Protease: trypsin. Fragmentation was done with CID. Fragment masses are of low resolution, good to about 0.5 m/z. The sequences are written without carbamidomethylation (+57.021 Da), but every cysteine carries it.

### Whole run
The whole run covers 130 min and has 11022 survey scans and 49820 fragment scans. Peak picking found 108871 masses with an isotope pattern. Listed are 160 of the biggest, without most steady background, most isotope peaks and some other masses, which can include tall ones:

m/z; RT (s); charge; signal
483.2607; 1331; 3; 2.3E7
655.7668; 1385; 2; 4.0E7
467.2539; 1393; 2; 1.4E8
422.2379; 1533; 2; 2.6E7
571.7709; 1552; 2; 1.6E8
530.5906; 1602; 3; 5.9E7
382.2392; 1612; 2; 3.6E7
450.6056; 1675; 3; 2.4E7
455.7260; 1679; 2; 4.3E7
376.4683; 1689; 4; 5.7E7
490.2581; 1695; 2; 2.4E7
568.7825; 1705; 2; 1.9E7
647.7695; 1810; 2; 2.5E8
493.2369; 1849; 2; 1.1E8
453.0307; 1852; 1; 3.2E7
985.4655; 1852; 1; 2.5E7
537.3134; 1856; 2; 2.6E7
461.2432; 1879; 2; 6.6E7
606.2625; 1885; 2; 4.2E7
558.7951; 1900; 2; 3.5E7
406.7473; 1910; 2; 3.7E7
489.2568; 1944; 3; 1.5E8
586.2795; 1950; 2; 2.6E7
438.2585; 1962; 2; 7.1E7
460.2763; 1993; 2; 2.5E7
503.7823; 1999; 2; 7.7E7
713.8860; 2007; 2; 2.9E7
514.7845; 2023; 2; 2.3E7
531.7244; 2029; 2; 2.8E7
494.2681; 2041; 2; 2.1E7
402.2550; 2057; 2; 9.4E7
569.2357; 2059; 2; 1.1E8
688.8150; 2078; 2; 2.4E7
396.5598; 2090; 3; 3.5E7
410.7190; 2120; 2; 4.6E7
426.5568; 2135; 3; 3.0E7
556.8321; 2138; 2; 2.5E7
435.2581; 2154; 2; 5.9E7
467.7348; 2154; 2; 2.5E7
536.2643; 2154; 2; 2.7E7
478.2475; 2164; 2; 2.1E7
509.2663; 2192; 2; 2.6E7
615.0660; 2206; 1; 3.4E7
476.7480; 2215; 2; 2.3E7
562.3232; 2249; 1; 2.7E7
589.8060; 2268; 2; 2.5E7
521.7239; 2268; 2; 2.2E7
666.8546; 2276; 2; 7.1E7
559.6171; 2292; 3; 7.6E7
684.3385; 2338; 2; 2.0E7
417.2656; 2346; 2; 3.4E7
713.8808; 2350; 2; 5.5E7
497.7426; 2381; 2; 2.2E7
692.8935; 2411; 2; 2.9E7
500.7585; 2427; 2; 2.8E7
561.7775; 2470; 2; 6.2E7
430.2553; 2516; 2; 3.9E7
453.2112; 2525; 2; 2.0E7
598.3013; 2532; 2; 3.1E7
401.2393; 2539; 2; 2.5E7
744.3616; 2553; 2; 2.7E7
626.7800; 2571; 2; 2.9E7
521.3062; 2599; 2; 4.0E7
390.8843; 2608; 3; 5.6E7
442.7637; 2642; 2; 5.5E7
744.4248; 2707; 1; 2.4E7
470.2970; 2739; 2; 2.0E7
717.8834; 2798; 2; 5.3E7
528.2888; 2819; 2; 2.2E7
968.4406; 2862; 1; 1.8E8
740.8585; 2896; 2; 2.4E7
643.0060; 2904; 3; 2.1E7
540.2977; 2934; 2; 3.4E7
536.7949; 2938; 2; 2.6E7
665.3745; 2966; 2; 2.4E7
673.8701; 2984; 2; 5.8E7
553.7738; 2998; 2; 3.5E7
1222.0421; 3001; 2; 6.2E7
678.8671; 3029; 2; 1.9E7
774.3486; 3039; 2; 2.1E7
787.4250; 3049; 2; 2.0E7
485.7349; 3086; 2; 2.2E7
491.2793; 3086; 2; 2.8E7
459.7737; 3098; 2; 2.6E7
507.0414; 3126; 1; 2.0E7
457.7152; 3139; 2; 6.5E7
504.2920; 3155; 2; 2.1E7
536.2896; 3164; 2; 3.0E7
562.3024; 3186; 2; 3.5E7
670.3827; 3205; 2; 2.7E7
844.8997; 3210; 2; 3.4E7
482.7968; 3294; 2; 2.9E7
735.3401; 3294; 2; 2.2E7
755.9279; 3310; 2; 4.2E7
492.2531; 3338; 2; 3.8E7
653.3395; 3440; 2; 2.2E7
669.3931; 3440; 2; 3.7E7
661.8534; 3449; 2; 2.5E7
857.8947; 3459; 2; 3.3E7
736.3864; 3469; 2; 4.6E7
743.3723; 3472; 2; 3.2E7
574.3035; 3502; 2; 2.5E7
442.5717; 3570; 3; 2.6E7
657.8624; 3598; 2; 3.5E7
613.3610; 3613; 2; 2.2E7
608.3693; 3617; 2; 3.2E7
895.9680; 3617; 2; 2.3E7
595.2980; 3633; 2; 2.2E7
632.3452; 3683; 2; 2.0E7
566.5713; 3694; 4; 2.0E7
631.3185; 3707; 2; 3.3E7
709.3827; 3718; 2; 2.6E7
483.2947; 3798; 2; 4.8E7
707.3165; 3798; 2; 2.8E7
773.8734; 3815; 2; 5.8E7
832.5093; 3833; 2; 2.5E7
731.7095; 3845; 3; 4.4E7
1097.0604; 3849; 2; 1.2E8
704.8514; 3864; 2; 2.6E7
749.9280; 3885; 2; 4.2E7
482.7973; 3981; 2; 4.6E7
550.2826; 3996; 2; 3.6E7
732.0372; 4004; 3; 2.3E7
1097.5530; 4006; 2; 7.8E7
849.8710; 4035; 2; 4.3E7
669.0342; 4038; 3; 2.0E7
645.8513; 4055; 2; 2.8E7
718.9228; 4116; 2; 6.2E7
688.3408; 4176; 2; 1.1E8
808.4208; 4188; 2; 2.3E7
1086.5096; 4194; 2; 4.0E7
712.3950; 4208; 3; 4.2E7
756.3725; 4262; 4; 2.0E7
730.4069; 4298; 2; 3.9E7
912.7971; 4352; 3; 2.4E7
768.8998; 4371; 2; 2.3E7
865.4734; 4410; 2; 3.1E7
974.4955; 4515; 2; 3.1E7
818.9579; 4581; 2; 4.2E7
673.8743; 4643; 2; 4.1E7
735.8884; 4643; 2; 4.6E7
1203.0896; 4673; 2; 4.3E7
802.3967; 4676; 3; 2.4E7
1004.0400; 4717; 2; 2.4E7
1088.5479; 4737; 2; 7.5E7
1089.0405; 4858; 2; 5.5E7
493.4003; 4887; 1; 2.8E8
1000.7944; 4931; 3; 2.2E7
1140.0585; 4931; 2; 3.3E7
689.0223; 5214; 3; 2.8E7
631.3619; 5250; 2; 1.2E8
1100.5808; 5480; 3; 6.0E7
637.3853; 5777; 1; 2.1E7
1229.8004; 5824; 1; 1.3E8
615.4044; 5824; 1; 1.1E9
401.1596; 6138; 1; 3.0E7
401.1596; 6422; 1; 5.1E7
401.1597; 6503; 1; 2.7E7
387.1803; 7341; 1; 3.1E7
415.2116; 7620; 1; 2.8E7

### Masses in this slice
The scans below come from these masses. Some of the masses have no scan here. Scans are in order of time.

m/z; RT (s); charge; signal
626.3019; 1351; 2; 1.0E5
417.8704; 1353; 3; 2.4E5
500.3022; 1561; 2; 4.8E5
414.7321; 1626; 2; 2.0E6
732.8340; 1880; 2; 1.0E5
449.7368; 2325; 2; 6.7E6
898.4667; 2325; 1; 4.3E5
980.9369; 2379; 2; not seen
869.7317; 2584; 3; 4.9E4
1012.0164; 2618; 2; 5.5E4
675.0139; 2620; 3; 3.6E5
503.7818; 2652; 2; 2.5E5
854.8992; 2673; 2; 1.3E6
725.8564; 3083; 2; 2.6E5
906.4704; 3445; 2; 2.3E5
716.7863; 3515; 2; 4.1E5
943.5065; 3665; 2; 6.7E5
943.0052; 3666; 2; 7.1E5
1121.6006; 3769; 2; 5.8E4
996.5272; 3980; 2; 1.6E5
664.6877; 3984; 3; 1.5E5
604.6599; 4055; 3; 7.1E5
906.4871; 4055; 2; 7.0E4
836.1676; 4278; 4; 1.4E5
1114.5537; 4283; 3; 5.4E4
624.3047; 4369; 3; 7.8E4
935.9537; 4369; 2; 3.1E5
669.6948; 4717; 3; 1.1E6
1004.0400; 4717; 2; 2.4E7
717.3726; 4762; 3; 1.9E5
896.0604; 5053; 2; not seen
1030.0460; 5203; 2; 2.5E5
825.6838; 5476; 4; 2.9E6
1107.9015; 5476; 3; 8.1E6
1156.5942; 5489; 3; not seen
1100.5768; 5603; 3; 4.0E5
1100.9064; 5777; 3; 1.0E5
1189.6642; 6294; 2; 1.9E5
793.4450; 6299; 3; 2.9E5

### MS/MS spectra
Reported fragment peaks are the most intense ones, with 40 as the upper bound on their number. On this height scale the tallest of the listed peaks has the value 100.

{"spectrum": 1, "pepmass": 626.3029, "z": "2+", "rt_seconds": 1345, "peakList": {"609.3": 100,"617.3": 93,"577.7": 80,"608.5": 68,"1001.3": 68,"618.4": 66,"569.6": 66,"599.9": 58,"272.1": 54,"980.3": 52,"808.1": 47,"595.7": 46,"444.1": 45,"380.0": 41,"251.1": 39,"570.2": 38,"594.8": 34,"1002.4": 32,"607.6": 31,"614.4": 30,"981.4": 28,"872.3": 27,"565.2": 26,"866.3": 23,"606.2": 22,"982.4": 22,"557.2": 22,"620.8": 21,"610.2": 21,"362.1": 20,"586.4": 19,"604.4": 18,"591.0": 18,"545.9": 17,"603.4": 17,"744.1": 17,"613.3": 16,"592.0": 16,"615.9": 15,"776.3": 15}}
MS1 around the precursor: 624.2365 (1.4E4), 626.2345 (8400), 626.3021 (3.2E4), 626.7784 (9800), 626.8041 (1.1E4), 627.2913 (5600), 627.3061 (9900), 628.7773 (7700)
ID: IHEEDAIGPDR (strong)
Fragment annotation: 251.1 (b(2)+) | 362.1 (b(3)-H2O+) | 380.0 (b(3)+) | 444.1 (y(4)+) | 557.2 (y(5)+) | 569.6 (y(10)++) | 606.2 (b(5)-H2O+) | 617.3 (prec-H2O++) | 808.1 (b(7)+) | 872.3 (y(8)+) | 1001.3 (y(9)+) | 1002.4 (y(9)+ 13C)

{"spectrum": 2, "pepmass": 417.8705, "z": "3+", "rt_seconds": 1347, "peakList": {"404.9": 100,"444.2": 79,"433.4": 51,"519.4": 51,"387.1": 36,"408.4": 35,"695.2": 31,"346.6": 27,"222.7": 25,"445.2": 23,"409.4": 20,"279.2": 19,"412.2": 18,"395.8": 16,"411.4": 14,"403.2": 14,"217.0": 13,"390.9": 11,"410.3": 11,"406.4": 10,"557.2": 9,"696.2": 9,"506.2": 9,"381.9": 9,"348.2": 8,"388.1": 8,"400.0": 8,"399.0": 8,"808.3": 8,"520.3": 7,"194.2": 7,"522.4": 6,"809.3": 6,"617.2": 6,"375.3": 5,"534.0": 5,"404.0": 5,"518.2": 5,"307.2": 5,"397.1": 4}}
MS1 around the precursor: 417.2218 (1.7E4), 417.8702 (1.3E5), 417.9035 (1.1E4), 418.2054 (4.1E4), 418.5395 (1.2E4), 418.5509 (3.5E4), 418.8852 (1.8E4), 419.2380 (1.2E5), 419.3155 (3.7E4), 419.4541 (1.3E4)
The same neutral mass as scan 1, at another charge and at about the same time. Recurring here: scan 1's b(7)+, y(4)+ and y(5)+.
ID: IHEEDAIGPDR (strong)
Fragment annotation: 194.2 (y(3)++) | 222.7 (y(4)++) | 279.2 (y(5)++) | 348.2 (b(6)++) | 387.1 (y(3)+) | 388.1 (y(3)+ 13C) | 395.8 (b(7)-H2O++) | 404.9 (b(7)++) | 412.2 (prec-H2O+++) | 433.4 (b(8)++) | 444.2 (y(4)+) | 445.2 (y(4)+ 13C) | 557.2 (y(5)+) | 695.2 (b(6)+) | 696.2 (b(6)+ 13C) | 808.3 (b(7)+)

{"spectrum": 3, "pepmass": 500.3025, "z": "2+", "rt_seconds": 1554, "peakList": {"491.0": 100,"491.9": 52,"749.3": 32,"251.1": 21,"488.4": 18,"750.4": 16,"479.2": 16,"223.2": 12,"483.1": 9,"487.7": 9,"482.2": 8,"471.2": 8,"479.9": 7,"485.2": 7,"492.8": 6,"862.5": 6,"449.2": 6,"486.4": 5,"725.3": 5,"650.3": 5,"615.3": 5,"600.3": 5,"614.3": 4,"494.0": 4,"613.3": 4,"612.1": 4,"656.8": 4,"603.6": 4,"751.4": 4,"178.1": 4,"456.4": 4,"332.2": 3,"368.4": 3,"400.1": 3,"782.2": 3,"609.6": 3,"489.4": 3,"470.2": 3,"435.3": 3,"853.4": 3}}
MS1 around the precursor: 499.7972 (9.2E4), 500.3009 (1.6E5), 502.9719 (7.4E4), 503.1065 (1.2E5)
ID: HIVYVIQK (very strong)
Fragment annotation: 223.2 (a(2)+) | 251.1 (b(2)+) | 332.2 (b(3)-H2O+) | 470.2 (y(4)-NH3+) | 485.2 (a(4)+) | 491.0 (prec-H2O++) | 612.1 (b(5)+) | 650.3 (y(5)+) | 725.3 (b(6)+) | 749.3 (y(6)+) | 750.4 (y(6)+ 13C) | 853.4 (b(7)+) | 862.5 (y(7)+)

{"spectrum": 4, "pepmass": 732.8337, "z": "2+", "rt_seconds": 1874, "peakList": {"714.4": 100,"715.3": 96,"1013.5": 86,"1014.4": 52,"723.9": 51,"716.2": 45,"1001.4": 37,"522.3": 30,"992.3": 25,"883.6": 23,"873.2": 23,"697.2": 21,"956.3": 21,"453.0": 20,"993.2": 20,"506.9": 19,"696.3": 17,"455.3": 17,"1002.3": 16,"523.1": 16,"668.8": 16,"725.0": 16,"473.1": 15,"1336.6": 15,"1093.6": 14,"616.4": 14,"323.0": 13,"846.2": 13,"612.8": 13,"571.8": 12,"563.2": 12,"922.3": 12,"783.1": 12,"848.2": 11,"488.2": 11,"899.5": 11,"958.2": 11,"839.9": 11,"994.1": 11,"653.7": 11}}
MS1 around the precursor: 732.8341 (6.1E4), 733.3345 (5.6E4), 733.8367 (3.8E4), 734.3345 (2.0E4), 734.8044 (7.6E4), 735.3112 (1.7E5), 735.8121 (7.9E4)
ID: none found

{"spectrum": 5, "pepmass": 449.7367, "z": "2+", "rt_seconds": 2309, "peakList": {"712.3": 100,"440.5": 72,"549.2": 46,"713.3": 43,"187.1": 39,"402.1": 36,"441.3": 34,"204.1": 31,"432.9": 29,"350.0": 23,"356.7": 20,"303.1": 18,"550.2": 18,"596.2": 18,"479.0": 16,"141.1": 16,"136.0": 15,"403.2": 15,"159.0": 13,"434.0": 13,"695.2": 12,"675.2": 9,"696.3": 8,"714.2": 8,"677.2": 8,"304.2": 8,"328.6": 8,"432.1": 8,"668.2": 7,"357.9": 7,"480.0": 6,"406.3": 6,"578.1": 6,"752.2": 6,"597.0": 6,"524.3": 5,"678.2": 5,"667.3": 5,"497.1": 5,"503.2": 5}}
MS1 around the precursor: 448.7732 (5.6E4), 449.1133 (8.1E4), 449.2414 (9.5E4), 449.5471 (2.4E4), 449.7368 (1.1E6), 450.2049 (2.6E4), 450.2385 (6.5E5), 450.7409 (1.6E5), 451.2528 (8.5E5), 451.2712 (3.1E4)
ID: ADYFVVGK (very strong)
Fragment annotation: 136.0 (immonium Y) | 159.0 (a(2)+) | 187.1 (b(2)+) | 204.1 (y(2)+) | 303.1 (y(3)+) | 350.0 (b(3)+) | 356.7 (y(6)++) | 402.1 (y(4)+) | 440.5 (prec-H2O++) | 479.0 (b(4)-H2O+) | 480.0 (b(4)-H2O+ 13C) | 497.1 (b(4)+) | 549.2 (y(5)+) | 550.2 (y(5)+ 13C) | 578.1 (b(5)-H2O+) | 596.2 (b(5)+) | 597.0 (b(5)+ 13C) | 667.3 (a(6)+) | 677.2 (b(6)-H2O+) | 695.2 (b(6)+) | 712.3 (y(6)+) | 713.3 (y(6)+ 13C) | 752.2 (b(7)+)

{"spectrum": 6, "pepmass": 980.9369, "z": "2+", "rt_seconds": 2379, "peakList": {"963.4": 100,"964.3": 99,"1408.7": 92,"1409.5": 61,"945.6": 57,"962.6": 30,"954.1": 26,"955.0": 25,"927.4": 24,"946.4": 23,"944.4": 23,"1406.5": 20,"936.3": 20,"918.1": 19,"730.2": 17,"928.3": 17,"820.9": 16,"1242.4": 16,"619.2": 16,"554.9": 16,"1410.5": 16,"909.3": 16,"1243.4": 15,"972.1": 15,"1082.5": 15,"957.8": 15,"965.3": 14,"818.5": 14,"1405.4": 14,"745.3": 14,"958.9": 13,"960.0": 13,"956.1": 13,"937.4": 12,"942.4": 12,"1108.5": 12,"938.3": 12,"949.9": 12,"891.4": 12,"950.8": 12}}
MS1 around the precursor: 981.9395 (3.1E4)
ID: GTYSFYCTPHQGAGMVGK (weak)
Fragment annotation: 619.2 (y(7)+) | 730.2 (y(8)-NH3+) | 972.1 (prec-H2O++) | 1082.5 (y(11)+) | 1242.4 (y(12)+) | 1243.4 (y(12)+ 13C) | 1405.4 (y(13)+)

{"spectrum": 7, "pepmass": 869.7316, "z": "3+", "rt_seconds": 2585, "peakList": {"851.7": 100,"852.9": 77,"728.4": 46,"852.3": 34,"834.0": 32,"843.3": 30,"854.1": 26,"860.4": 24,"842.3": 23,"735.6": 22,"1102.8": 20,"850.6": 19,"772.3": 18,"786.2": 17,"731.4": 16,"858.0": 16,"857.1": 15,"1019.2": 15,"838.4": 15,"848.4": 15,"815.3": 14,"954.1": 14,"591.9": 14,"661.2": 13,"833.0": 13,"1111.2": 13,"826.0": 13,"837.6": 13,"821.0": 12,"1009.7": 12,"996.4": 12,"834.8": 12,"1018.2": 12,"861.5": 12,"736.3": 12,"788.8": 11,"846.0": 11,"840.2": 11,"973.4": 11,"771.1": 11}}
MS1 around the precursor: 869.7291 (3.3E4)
ID: EQEADQSNFRDPATSAELEVQDK (strong)
Fragment annotation: 731.4 (y(6)+) | 860.4 (y(7)+) | 861.5 (y(7)+ 13C) | 954.1 (y(17)++) | 1018.2 (y(18)++) | 1111.2 (y(20)++)

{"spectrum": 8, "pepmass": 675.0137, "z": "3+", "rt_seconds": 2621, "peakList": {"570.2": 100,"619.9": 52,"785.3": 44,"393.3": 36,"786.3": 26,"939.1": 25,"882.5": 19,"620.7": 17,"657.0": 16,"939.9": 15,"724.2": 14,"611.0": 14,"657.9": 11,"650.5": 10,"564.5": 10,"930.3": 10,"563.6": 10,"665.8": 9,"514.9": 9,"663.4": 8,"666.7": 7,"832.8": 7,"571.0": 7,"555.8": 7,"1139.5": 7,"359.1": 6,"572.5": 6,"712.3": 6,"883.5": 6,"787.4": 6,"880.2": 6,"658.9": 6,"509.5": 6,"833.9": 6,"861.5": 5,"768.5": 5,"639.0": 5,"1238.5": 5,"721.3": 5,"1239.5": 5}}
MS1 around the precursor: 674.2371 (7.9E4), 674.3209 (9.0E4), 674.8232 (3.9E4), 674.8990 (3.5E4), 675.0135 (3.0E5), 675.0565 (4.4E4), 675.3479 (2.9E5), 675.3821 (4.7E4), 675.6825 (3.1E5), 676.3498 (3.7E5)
ID: THAVMAIGVDDQPSNQVLK (very strong)
Fragment annotation: 359.1 (y(3)+) | 393.3 (y(7)++) | 514.9 (y(9)++) | 555.8 (b(11)++) | 563.6 (y(10)-NH3++ or y(10)-H2O++) | 572.5 (y(10)++) | 611.0 (b(6)+ or b(12)-H2O++) | 619.9 (b(12)++) | 650.5 (y(12)++) | 724.2 (b(7)+) | 785.3 (y(7)+) | 786.3 (y(7)+ 13C) | 832.8 (b(16)++) | 880.2 (b(9)+) | 882.5 (b(17)++) | 930.3 (b(18)-NH3++ or b(18)-H2O++) | 939.1 (b(18)++) | 1238.5 (b(12)+) | 1239.5 (b(12)+ 13C)

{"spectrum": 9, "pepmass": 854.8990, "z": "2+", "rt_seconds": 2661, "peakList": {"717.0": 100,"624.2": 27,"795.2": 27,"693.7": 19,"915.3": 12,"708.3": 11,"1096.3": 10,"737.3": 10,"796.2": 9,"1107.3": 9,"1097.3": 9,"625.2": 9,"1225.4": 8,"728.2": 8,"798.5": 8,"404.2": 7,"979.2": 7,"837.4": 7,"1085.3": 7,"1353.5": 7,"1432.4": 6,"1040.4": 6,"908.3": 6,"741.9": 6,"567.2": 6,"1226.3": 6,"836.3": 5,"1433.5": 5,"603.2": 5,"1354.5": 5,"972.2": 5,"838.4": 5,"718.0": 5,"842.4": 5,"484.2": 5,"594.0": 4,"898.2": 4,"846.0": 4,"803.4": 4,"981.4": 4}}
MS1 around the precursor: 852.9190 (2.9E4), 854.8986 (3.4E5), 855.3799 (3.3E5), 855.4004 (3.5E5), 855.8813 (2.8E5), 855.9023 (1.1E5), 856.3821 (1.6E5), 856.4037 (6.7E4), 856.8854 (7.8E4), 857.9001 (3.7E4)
ID: LLEQEDEDLGYDAAK (very strong)
Fragment annotation: 404.2 (y(4)+) | 484.2 (b(4)+) | 567.2 (y(5)+) | 624.2 (y(6)+) | 625.2 (y(6)+ 13C) | 728.2 (b(6)+) | 737.3 (y(7)+) | 741.9 (y(13)++) | 798.5 (y(14)++) | 846.0 (prec-H2O++) | 972.2 (b(8)+) | 981.4 (y(9)+) | 1085.3 (b(9)+) | 1096.3 (y(10)+) | 1097.3 (y(10)+ 13C) | 1225.4 (y(11)+) | 1226.3 (y(11)+ 13C) | 1353.5 (y(12)+) | 1354.5 (y(12)+ 13C)

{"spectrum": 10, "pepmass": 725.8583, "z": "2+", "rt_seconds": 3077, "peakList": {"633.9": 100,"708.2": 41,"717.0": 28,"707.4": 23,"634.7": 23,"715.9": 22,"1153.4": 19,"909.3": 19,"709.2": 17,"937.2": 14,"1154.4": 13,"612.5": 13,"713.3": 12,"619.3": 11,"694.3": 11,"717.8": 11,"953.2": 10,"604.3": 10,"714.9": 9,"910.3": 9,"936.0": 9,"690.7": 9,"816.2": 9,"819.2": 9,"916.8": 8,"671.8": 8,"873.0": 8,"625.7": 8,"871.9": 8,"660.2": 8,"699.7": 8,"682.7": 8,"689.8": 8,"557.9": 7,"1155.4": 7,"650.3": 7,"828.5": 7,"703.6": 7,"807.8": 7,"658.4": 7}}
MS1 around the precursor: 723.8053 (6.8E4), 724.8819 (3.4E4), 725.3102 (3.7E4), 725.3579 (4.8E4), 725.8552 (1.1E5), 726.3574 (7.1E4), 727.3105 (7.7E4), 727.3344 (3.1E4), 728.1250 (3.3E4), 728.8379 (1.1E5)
ID: ALLN[Deamidated]ETNDFVADK (weak); ALLNETN[Deamidated]DFVADK (very weak)
Fragment annotation (first sequence): 633.9 (y(11)++) | 694.3 (y(6)+) | 717.0 (prec-H2O++) | 909.3 (y(8)+) | 910.3 (y(8)+ 13C) | 1153.4 (y(10)+) | 1154.4 (y(10)+ 13C)

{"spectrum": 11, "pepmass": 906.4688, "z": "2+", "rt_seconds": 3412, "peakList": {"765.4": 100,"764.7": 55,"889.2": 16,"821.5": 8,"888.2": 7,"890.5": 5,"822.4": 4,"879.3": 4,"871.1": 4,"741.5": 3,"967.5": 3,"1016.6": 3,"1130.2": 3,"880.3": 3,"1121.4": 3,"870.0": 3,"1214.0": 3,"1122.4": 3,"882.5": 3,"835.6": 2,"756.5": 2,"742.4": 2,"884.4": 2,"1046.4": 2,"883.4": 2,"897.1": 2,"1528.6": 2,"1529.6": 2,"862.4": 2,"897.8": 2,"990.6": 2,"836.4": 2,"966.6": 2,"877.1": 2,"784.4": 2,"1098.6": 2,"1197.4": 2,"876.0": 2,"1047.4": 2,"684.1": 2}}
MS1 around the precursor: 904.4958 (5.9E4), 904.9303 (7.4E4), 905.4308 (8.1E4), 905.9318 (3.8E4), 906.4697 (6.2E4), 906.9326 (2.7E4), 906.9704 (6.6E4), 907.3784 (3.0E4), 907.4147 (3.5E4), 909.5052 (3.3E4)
ID: GLLPPNVMTSEQQIER (moderate)
Fragment annotation: 764.7 (y(13)++) | 784.4 (y(6)-H2O+) | 821.5 (y(14)++) | 889.2 (y(7)+) | 990.6 (y(8)+) | 1528.6 (y(13)+) | 1529.6 (y(13)+ 13C)

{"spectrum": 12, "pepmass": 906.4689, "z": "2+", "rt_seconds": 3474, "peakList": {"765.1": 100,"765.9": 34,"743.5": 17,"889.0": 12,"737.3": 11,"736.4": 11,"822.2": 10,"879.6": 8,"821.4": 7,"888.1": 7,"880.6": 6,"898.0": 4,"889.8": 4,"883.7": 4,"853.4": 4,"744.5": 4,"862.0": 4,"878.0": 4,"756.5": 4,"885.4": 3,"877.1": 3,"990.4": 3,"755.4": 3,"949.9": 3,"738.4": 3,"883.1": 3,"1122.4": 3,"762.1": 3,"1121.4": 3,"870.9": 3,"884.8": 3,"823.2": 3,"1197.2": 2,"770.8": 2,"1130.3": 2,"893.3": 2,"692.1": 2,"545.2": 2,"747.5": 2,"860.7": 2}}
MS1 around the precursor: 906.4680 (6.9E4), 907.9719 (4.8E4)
ID: GLLPPNVMTSEQQIER (strong)
Fragment annotation: 545.2 (y(4)+) | 765.1 (y(13)++) | 822.2 (b(8)+) | 823.2 (b(8)+ 13C) | 889.0 (y(7)+) | 889.8 (y(7)+ 13C) | 990.4 (y(8)+) | 1122.4 (b(11)-NH3+)

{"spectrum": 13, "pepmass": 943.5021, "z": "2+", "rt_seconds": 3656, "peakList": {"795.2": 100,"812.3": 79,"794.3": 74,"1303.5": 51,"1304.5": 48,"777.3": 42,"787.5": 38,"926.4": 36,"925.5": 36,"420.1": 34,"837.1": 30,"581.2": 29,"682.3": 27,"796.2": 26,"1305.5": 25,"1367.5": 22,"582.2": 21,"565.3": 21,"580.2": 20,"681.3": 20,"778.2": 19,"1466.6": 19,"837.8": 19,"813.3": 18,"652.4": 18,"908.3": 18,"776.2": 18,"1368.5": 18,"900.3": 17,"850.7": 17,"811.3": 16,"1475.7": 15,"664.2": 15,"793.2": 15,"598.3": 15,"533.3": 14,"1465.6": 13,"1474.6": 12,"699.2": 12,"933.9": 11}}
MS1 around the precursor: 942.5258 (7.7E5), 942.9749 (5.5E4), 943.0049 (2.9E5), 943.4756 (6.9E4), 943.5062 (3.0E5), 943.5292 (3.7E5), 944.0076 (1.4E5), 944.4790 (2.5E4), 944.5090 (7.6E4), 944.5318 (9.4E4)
ID: VIVVGNPCNTN[Deamidated]ALICLK (moderate)
Fragment annotation: 420.1 (y(3)+) | 533.3 (y(4)+) | 565.3 (b(6)-NH3+) | 699.2 (y(6)-H2O+) | 837.8 (y(15)++) | 1304.5 (y(11)+) | 1305.5 (y(11)+ 13C) | 1466.6 (b(14)+) | 1475.7 (y(13)+)

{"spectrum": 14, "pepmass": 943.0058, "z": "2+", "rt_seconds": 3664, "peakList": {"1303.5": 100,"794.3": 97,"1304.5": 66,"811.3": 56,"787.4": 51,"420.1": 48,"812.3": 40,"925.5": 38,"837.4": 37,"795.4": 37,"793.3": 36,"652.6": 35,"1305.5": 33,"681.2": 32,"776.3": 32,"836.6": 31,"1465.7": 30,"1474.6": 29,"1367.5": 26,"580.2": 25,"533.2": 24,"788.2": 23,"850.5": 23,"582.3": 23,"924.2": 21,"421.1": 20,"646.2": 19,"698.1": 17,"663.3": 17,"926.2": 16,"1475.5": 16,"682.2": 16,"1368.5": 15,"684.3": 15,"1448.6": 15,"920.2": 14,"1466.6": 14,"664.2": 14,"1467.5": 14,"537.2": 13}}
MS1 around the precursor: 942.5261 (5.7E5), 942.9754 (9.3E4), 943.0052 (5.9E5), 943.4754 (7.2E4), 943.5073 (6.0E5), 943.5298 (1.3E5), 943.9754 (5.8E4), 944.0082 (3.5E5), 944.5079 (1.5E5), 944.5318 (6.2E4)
ID: VIVVGNPCNTNALICLK (moderate); VLVVGNPCNTNALICLK (very weak)
Fragment annotation (first sequence): 420.1 (y(3)+) | 533.2 (y(4)+) | 582.3 (b(6)+) | 646.2 (y(5)+) | 652.6 (y(11)++) | 787.4 (y(14)++) | 837.4 (y(15)++) | 1303.5 (y(11)+) | 1304.5 (y(11)+ 13C) | 1465.7 (b(14)+) | 1466.6 (b(14)+ 13C) | 1474.6 (y(13)+) | 1475.5 (y(13)+ 13C)

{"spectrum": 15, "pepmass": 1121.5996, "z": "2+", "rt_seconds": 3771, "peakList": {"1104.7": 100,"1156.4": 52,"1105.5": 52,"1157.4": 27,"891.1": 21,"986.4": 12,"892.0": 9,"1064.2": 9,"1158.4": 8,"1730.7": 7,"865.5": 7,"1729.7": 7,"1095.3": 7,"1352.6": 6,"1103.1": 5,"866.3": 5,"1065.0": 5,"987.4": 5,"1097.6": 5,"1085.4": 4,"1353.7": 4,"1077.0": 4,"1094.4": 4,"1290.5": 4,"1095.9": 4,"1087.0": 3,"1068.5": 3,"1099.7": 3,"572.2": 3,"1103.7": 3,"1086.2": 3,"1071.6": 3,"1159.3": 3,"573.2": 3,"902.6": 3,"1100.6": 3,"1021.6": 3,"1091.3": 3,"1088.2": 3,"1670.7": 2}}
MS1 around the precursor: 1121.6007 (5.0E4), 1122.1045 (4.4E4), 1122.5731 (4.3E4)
ID: no reliable match

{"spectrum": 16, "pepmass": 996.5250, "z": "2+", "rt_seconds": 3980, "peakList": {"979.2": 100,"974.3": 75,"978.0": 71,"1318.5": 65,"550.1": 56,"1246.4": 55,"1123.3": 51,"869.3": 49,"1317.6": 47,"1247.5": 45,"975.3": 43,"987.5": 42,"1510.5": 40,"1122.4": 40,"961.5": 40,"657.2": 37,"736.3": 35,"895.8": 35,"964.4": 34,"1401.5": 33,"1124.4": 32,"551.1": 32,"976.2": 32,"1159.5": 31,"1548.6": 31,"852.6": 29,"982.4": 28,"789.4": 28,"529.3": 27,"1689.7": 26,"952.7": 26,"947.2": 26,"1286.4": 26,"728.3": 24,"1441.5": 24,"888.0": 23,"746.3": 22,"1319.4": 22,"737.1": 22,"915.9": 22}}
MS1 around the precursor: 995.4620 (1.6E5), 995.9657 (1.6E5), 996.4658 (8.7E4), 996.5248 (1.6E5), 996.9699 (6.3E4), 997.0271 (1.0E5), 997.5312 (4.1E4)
ID: TPVYTIASNAGMEGALIVGK (strong)
Fragment annotation: 529.3 (y(5)+) | 657.2 (y(7)+) | 728.3 (b(7)-H2O+) | 746.3 (b(7)+) | 947.2 (b(9)+) | 974.3 (y(10)+) | 975.3 (y(10)+ 13C) | 987.5 (prec-H2O++) | 1159.5 (y(12)+) | 1246.4 (y(13)+) | 1247.5 (y(13)+ 13C) | 1317.6 (y(14)+) | 1689.7 (b(17)+)

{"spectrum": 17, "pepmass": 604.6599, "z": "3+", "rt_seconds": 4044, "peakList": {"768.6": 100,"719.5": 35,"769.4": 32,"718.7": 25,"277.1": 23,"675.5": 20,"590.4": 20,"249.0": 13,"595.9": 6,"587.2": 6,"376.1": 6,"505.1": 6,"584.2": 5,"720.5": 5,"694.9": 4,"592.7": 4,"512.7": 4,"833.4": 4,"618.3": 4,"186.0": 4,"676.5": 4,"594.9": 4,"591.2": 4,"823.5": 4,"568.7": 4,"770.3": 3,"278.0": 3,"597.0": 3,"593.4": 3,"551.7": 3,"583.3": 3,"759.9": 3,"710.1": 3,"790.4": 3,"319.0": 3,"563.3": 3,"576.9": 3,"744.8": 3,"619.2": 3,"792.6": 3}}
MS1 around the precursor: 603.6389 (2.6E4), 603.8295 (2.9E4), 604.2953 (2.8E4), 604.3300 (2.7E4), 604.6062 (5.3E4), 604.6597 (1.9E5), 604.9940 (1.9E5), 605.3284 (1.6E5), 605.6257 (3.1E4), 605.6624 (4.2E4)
ID: FEVSGIPHLTILDASGR (very strong)
Fragment annotation: 249.0 (a(2)+) | 277.1 (b(2)+) | 319.0 (y(3)+) | 376.1 (b(3)+) | 505.1 (y(5)+) | 590.4 (y(11)++) | 618.3 (y(6)+) | 675.5 (y(13)++) | 718.7 (y(14)++) | 768.6 (y(15)++)

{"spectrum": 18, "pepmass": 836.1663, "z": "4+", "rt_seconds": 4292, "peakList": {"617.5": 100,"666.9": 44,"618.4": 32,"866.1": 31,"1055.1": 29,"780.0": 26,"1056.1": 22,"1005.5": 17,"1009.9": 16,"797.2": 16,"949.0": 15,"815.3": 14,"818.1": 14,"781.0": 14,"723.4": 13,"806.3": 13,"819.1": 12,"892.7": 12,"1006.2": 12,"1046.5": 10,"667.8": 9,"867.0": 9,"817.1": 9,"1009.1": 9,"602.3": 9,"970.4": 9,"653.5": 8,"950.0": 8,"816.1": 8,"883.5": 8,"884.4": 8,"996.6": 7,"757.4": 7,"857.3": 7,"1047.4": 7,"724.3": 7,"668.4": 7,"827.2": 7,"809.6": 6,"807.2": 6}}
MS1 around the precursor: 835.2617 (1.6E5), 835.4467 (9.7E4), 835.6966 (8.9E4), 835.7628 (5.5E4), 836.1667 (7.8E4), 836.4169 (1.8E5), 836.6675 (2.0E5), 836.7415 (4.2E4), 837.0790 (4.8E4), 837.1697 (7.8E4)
ID: NCAQKEEWYSDTVTAILVPPHIDSAEIVR (strong)
Fragment annotation: 602.3 (b(5)+) | 617.5 (y(11)++) | 666.9 (y(12)++) | 723.4 (y(13)++) | 780.0 (y(14)++) | 815.3 (y(15)++) | 866.1 (y(16)++) | 883.5 (b(15)-H2O++) | 892.7 (b(15)++) | 949.0 (b(16)++) | 996.6 (b(17)-H2O++) | 1005.5 (b(17)++) | 1046.5 (b(8)+) | 1047.4 (b(8)+ 13C) | 1055.1 (b(18)++)

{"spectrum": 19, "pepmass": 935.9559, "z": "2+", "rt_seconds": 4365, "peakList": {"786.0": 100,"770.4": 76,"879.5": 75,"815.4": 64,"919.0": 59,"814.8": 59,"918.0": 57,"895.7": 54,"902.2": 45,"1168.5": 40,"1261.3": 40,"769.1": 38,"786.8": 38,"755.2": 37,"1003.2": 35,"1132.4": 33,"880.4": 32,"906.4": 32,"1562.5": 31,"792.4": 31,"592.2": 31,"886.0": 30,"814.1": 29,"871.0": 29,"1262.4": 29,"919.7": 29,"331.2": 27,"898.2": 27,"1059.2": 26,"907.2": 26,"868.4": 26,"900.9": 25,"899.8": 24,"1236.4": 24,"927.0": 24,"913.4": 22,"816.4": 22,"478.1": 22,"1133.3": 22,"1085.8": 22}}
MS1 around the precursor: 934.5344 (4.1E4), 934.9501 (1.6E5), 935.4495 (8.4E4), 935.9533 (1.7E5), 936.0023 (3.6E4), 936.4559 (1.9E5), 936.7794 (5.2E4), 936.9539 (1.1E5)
ID: IPVNWEETFYNFPSK (very strong)
Fragment annotation: 331.2 (y(3)+) | 478.1 (y(4)+) | 592.2 (y(5)+) | 755.2 (y(6)+) | 868.4 (b(7)+) | 879.5 (y(14)++) | 902.2 (y(7)+) | 927.0 (prec-H2O++) | 1003.2 (y(8)+) | 1132.4 (y(9)+) | 1133.3 (y(9)+ 13C) | 1261.3 (y(10)+)

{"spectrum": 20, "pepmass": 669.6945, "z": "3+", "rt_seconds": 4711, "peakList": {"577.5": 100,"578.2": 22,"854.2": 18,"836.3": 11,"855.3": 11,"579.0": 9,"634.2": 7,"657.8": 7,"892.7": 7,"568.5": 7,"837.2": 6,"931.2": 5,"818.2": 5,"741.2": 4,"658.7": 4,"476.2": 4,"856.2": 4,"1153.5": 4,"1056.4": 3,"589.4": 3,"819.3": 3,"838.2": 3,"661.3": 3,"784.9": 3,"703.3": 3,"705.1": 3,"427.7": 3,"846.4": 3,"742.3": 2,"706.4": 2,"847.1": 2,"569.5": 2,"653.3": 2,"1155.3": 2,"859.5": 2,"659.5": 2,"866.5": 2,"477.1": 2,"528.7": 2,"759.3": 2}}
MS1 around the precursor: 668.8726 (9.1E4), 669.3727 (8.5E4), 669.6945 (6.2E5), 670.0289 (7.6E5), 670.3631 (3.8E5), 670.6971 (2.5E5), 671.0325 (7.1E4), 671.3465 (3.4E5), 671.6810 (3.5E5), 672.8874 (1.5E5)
ID: FETLSYLPPLTDEQLLK (strong)
Fragment annotation: 476.2 (b(8)++) | 577.5 (y(10)++) | 578.2 (b(5)+) | 579.0 (b(5)+ 13C) | 741.2 (b(6)+) | 742.3 (b(6)+ 13C) | 836.3 (b(7)-H2O+) | 837.2 (b(7)-H2O+ 13C) | 846.4 (y(7)+) | 854.2 (b(7)+) | 855.3 (b(7)+ 13C) | 1056.4 (y(9)+) | 1153.5 (y(10)+)

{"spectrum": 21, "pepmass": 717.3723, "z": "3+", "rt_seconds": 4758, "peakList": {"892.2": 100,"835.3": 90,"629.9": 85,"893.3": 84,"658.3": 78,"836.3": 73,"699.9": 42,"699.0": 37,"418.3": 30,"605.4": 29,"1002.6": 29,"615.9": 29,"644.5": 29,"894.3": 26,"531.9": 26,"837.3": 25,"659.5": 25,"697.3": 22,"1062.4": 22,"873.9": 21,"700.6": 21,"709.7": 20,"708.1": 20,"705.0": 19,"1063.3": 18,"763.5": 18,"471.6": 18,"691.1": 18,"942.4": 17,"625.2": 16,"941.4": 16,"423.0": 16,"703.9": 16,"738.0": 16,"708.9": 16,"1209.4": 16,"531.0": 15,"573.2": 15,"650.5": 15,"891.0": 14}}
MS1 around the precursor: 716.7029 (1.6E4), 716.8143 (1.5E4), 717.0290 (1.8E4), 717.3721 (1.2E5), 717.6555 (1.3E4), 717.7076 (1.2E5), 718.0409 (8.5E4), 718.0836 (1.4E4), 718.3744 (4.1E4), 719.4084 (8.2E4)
ID: LGKN[Deamidated]GVEEIFGLGPLSDFEK (strong)
Fragment annotation: 418.3 (y(7)++) | 423.0 (y(3)+) | 531.9 (y(10)++) | 573.2 (b(11)++) | 605.4 (y(11)++) | 625.2 (y(5)+) | 629.9 (b(12)++) | 658.3 (b(13)++) | 699.0 (b(7)+) | 738.0 (y(6)+) | 763.5 (b(15)++) | 835.3 (y(7)+) | 892.2 (y(8)+) | 941.4 (b(9)+) | 1002.6 (b(19)++) | 1062.4 (y(10)+) | 1063.3 (y(10)+ 13C) | 1209.4 (y(11)+)

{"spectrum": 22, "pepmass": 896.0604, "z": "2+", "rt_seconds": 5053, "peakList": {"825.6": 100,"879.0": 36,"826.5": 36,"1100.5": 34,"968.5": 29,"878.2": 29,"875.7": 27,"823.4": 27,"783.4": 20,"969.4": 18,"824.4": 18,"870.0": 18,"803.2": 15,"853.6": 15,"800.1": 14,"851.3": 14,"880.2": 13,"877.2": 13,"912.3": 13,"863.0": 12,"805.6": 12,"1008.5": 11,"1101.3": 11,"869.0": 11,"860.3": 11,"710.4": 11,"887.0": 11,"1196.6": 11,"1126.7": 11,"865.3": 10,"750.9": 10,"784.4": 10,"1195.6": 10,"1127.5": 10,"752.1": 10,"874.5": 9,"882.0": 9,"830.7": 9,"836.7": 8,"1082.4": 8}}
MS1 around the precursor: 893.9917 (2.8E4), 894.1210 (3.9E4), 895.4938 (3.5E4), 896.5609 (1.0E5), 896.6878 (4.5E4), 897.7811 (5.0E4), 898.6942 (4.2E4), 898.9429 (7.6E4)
ID: VALLGAAGGIGQPLSLLIK (moderate); VAILGAAGGIGQPLSLLIK (very weak)
Fragment annotation (first sequence): 710.4 (b(9)+) | 783.4 (y(7)+) | 784.4 (y(7)+ 13C) | 823.4 (b(10)+) | 824.4 (b(10)+ 13C) | 887.0 (prec-H2O++) | 968.5 (y(9)+) | 969.4 (y(9)+ 13C) | 1008.5 (b(12)+) | 1195.6 (y(12)+)

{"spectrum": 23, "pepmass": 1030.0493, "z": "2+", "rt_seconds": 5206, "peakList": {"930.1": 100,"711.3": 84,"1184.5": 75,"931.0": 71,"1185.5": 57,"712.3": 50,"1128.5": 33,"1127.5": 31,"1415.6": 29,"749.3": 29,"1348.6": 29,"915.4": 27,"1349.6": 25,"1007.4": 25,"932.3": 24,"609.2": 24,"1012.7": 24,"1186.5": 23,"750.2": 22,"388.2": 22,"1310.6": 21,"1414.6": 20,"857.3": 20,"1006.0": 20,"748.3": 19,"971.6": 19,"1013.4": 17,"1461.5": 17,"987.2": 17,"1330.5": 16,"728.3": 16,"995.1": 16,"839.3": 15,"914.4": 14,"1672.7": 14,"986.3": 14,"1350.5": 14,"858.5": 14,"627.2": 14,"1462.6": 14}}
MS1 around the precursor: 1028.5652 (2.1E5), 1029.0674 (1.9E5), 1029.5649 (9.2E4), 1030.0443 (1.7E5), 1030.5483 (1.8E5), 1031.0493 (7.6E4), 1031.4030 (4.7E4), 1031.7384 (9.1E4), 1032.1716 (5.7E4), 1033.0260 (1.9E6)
ID: SLPFTVTEGPDGFPLINVR (very strong)
Fragment annotation: 388.2 (y(3)+) | 627.2 (b(6)-H2O+) | 711.3 (y(6)+) | 712.3 (y(6)+ 13C) | 728.3 (b(7)-H2O+) | 748.3 (y(14)-H2O++) | 857.3 (b(8)-H2O+) | 858.5 (y(7)+) | 914.4 (b(9)-H2O+) | 915.4 (y(8)+) | 930.1 (y(17)++) | 932.3 (b(9)+) | 1127.5 (y(10)+) | 1184.5 (y(11)+) | 1185.5 (y(11)+ 13C) | 1330.5 (b(13)-H2O+) | 1348.6 (b(13)+) | 1349.6 (b(13)+ 13C) | 1414.6 (y(13)+)

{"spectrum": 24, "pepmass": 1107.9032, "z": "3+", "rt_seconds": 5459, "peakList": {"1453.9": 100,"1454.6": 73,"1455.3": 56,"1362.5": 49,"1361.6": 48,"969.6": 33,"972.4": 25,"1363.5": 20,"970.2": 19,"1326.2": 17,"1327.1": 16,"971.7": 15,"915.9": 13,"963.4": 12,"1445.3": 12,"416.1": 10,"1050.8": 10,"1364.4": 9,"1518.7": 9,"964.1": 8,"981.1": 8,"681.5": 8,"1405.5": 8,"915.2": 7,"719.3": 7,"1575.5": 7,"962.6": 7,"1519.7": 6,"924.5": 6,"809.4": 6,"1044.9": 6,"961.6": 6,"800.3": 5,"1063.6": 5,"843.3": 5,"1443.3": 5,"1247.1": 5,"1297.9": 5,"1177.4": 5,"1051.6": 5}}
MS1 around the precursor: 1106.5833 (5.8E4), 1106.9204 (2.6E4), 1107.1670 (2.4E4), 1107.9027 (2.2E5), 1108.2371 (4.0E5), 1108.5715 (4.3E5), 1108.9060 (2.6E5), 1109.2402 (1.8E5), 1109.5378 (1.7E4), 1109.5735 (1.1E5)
ID: unidentified

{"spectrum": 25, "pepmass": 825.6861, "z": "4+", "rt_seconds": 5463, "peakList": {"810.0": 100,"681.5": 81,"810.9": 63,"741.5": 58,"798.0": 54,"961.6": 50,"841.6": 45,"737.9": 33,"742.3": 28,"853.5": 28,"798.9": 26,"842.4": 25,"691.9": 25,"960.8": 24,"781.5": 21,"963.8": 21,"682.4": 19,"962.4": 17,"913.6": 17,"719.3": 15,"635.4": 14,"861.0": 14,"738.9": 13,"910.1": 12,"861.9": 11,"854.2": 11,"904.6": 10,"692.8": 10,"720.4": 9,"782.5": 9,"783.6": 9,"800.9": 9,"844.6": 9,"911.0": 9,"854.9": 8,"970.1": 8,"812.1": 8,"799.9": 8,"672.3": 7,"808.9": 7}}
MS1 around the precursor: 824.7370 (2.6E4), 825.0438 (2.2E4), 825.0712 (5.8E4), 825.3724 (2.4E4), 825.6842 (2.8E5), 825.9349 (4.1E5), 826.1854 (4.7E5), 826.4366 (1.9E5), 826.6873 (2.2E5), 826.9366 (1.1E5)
ID: TANEPSAGTQAAVALVLSGSLPSPFTISQTDLR (weak)
Fragment annotation: 681.5 (y(12)++) | 719.3 (y(6)+) | 737.9 (y(13)++) | 741.5 (b(16)++) | 798.0 (b(17)++) | 810.0 (y(15)++) | 841.6 (b(18)++) | 853.5 (y(16)++) | 910.1 (y(17)++) | 913.6 (b(20)++) | 970.1 (b(21)++)

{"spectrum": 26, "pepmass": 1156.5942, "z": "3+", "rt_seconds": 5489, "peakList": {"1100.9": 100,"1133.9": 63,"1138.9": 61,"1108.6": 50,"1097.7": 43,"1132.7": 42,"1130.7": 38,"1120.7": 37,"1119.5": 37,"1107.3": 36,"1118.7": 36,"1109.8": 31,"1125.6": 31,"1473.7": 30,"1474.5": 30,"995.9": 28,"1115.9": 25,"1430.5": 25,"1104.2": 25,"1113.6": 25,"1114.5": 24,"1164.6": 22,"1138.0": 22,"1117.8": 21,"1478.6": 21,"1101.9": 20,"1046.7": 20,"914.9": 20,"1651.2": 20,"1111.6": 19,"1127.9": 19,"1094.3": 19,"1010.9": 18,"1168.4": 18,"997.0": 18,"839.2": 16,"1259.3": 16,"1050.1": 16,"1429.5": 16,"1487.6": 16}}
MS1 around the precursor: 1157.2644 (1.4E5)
ID: no reliable match

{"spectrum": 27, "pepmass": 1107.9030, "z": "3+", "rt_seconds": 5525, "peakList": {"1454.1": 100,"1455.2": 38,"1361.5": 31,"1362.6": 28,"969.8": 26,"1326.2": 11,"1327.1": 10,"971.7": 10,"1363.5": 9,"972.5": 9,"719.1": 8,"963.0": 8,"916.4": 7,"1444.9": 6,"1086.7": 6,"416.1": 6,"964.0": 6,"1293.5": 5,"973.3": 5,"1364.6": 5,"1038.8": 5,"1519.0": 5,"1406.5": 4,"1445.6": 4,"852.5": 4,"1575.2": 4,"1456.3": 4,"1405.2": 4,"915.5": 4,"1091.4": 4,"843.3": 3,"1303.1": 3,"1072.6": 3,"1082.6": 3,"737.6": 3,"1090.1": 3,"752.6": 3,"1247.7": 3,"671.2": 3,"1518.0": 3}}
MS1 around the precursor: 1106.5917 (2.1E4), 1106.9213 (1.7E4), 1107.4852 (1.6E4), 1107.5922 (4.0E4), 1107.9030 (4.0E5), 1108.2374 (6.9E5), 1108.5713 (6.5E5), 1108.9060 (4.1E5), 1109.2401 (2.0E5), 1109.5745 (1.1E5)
ID: none found

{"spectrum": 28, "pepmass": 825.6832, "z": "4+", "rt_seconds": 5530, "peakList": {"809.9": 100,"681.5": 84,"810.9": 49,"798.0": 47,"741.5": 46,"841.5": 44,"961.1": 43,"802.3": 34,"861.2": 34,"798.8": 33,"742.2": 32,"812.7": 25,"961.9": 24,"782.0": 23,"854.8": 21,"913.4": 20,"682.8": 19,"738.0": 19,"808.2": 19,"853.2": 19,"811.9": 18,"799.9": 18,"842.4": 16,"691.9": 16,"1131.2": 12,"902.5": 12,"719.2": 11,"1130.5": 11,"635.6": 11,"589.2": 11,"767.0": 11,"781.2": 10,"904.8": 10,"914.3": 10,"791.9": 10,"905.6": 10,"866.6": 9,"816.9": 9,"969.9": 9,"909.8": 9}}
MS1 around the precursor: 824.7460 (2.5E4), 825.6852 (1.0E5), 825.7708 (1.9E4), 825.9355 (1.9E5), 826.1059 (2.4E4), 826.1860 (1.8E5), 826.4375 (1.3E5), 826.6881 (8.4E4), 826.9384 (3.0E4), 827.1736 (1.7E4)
ID: TANEPSAGTQAAVALVLSGSLPSPFTISQTDLR (strong)
Fragment annotation: 681.5 (y(12)++) | 719.2 (y(6)+) | 738.0 (y(13)++) | 741.5 (b(16)++) | 798.0 (b(17)++) | 809.9 (y(15)++) | 841.5 (b(18)++) | 861.2 (b(19)-H2O++) | 913.4 (b(20)++) | 961.1 (b(21)-H2O++) | 969.9 (b(21)++)

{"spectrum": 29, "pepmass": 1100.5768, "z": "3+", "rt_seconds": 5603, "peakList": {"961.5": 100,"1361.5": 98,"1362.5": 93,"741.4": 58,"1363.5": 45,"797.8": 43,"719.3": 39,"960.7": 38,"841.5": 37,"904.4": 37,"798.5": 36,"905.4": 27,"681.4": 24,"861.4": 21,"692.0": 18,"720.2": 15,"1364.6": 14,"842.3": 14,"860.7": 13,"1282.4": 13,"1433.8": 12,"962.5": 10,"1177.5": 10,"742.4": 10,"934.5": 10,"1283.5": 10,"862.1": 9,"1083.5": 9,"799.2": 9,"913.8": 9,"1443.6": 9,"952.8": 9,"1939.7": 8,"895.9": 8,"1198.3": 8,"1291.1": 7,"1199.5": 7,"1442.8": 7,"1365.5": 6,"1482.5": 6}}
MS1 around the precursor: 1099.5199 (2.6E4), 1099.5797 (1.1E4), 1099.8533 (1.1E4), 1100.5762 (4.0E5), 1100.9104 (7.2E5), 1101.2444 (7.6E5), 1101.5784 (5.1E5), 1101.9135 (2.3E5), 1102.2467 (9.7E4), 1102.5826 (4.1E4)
The same neutral mass as scan 28, at another charge. Recurring here: scan 28's b(16)++, b(17)++, b(18)++, b(20)++, y(6)+ and y(12)++.
ID: TANEPSAGTQAAVALVLSGSLPSPFTISQTDLR (weak)
Fragment annotation: 681.4 (y(12)++) | 692.0 (b(15)++) | 719.3 (y(6)+) | 720.2 (y(6)+ 13C) | 741.4 (b(16)++) | 797.8 (b(17)++) | 841.5 (b(18)++) | 860.7 (b(19)-H2O++) | 904.4 (b(20)-H2O++) | 913.8 (b(20)++) | 961.5 (b(21)-H2O++ or b(21)-NH3++) | 1177.5 (y(10)+) | 1198.3 (b(13)+) | 1199.5 (b(13)+ 13C) | 1282.4 (b(27)-H2O++) | 1291.1 (b(27)++) | 1361.5 (y(12)+) | 1362.5 (y(12)+ 13C) | 1433.8 (y(29)-H2O++) | 1442.8 (y(29)++)

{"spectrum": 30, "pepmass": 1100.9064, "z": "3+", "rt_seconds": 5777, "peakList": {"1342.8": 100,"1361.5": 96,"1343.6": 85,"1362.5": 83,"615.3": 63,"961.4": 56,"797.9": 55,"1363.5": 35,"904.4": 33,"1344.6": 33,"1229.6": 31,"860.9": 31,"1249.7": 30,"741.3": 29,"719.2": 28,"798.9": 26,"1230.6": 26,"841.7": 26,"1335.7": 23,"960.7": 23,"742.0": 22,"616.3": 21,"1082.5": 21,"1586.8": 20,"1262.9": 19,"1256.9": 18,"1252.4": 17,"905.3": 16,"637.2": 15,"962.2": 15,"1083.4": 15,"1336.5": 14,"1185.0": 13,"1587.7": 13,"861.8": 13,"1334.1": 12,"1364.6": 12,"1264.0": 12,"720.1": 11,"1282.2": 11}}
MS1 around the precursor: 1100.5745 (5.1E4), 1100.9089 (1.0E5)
ID: TANEPSAGTQAAVALVLSGSLPSPFTISQTDLR via the M+1 peak (weak); TAN[Deamidated]EPSAGTQAAVALVLSGSLPSPFTISQTDLR (very weak)
Fragment annotation (first sequence): 615.3 (y(5)-NH3+) | 616.3 (y(5)-NH3+ 13C) | 719.2 (y(6)+) | 720.1 (y(6)+ 13C) | 741.3 (b(16)++) | 797.9 (b(17)++) | 841.7 (b(18)++) | 860.9 (b(19)-H2O++) | 904.4 (b(20)-H2O++) | 961.4 (b(21)-H2O++) | 1082.5 (b(12)-NH3+) | 1083.4 (b(12)-NH3+ 13C) | 1282.2 (b(27)-H2O++) | 1361.5 (y(12)+) | 1362.5 (y(12)+ 13C)

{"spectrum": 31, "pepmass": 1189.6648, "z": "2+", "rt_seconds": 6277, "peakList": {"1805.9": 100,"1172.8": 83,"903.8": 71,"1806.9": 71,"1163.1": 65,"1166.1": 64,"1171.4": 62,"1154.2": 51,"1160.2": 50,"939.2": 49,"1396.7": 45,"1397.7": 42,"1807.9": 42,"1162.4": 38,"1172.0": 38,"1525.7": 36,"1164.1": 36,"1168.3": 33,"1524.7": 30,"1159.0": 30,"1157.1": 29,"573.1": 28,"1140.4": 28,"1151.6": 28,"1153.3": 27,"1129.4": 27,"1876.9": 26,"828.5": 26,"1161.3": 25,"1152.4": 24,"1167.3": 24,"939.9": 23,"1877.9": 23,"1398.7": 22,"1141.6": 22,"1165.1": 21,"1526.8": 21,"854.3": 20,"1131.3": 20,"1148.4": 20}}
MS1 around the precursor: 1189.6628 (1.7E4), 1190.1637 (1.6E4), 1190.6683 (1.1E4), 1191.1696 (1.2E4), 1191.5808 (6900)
ID: DADSIAPAIQGADVLIILTSAVPK (strong)
Fragment annotation: 573.1 (b(6)+) | 828.5 (y(8)+) | 854.3 (b(9)+) | 903.8 (y(18)++) | 939.2 (y(19)++) | 1396.7 (y(14)+) | 1397.7 (y(14)+ 13C) | 1524.7 (y(15)+) | 1805.9 (y(18)+) | 1806.9 (y(18)+ 13C) | 1876.9 (y(19)+)

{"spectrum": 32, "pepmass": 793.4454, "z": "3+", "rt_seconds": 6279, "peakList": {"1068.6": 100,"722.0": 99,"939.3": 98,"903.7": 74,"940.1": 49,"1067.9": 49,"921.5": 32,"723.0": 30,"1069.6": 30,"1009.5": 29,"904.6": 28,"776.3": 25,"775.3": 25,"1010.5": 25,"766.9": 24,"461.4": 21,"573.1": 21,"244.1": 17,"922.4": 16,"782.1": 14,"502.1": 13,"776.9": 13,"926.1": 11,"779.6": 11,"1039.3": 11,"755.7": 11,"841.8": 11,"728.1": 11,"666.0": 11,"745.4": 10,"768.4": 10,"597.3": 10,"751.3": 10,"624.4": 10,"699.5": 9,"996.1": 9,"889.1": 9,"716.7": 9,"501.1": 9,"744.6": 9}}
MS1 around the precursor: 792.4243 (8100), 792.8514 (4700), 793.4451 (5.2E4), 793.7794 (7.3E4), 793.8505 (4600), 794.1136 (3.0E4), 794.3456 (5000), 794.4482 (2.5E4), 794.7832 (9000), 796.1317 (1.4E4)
ID: DADSIAPAIQGADVLIILTSAVPK (weak)
Fragment annotation: 244.1 (y(2)+) | 501.1 (y(5)+) | 502.1 (b(5)+) | 573.1 (b(6)+) | 766.9 (b(16)-H2O++) | 776.3 (b(16)++) | 889.1 (b(18)++) | 903.7 (y(18)++) | 939.3 (y(19)++ or b(19)++) | 1009.5 (b(21)-H2O++) | 1039.3 (b(11)+ or y(21)++) | 1068.6 (b(22)++)

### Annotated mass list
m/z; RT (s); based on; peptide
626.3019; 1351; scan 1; IHEEDAIGPDR
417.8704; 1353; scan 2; IHEEDAIGPDR
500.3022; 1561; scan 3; HIVYVIQK
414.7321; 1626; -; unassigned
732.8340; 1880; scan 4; unassigned
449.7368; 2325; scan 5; ADYFVVGK
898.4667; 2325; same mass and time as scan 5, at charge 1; ADYFVVGK
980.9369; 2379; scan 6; GTYSFYCTPHQGAGMVGK (uncertain)
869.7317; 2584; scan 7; EQEADQSNFRDPATSAELEVQDK
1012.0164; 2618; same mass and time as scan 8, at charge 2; THAVMAIGVDDQPSNQVLK
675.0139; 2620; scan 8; THAVMAIGVDDQPSNQVLK
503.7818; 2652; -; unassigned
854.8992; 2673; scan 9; LLEQEDEDLGYDAAK
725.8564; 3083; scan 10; ALLN[Deamidated]ETNDFVADK (only a guess)
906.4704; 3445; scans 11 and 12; GLLPPNVMTSEQQIER
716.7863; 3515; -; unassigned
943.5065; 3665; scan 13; VIVVGNPCNTN[Deamidated]ALICLK (uncertain)
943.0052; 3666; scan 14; VIVVGNPCNTNALICLK (I or L uncertain)
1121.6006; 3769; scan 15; unassigned
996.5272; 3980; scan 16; TPVYTIASNAGMEGALIVGK
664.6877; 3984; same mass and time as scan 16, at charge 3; TPVYTIASNAGMEGALIVGK
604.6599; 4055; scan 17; FEVSGIPHLTILDASGR
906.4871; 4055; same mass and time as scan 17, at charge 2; FEVSGIPHLTILDASGR
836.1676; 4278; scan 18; NCAQKEEWYSDTVTAILVPPHIDSAEIVR
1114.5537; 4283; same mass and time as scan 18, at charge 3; NCAQKEEWYSDTVTAILVPPHIDSAEIVR
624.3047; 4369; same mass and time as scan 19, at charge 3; IPVNWEETFYNFPSK
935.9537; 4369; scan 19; IPVNWEETFYNFPSK
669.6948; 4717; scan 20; FETLSYLPPLTDEQLLK
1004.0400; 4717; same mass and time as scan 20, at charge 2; FETLSYLPPLTDEQLLK
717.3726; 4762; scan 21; LGKN[Deamidated]GVEEIFGLGPLSDFEK
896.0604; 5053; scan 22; VALLGAAGGIGQPLSLLIK (I or L uncertain)
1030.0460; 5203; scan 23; SLPFTVTEGPDGFPLINVR
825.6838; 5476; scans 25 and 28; TANEPSAGTQAAVALVLSGSLPSPFTISQTDLR
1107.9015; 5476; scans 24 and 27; unassigned
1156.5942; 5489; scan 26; unassigned
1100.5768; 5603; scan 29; TANEPSAGTQAAVALVLSGSLPSPFTISQTDLR (uncertain)
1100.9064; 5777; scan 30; TANEPSAGTQAAVALVLSGSLPSPFTISQTDLR via the M+1 peak (only a guess)
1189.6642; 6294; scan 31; DADSIAPAIQGADVLIILTSAVPK
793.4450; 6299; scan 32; DADSIAPAIQGADVLIILTSAVPK (uncertain)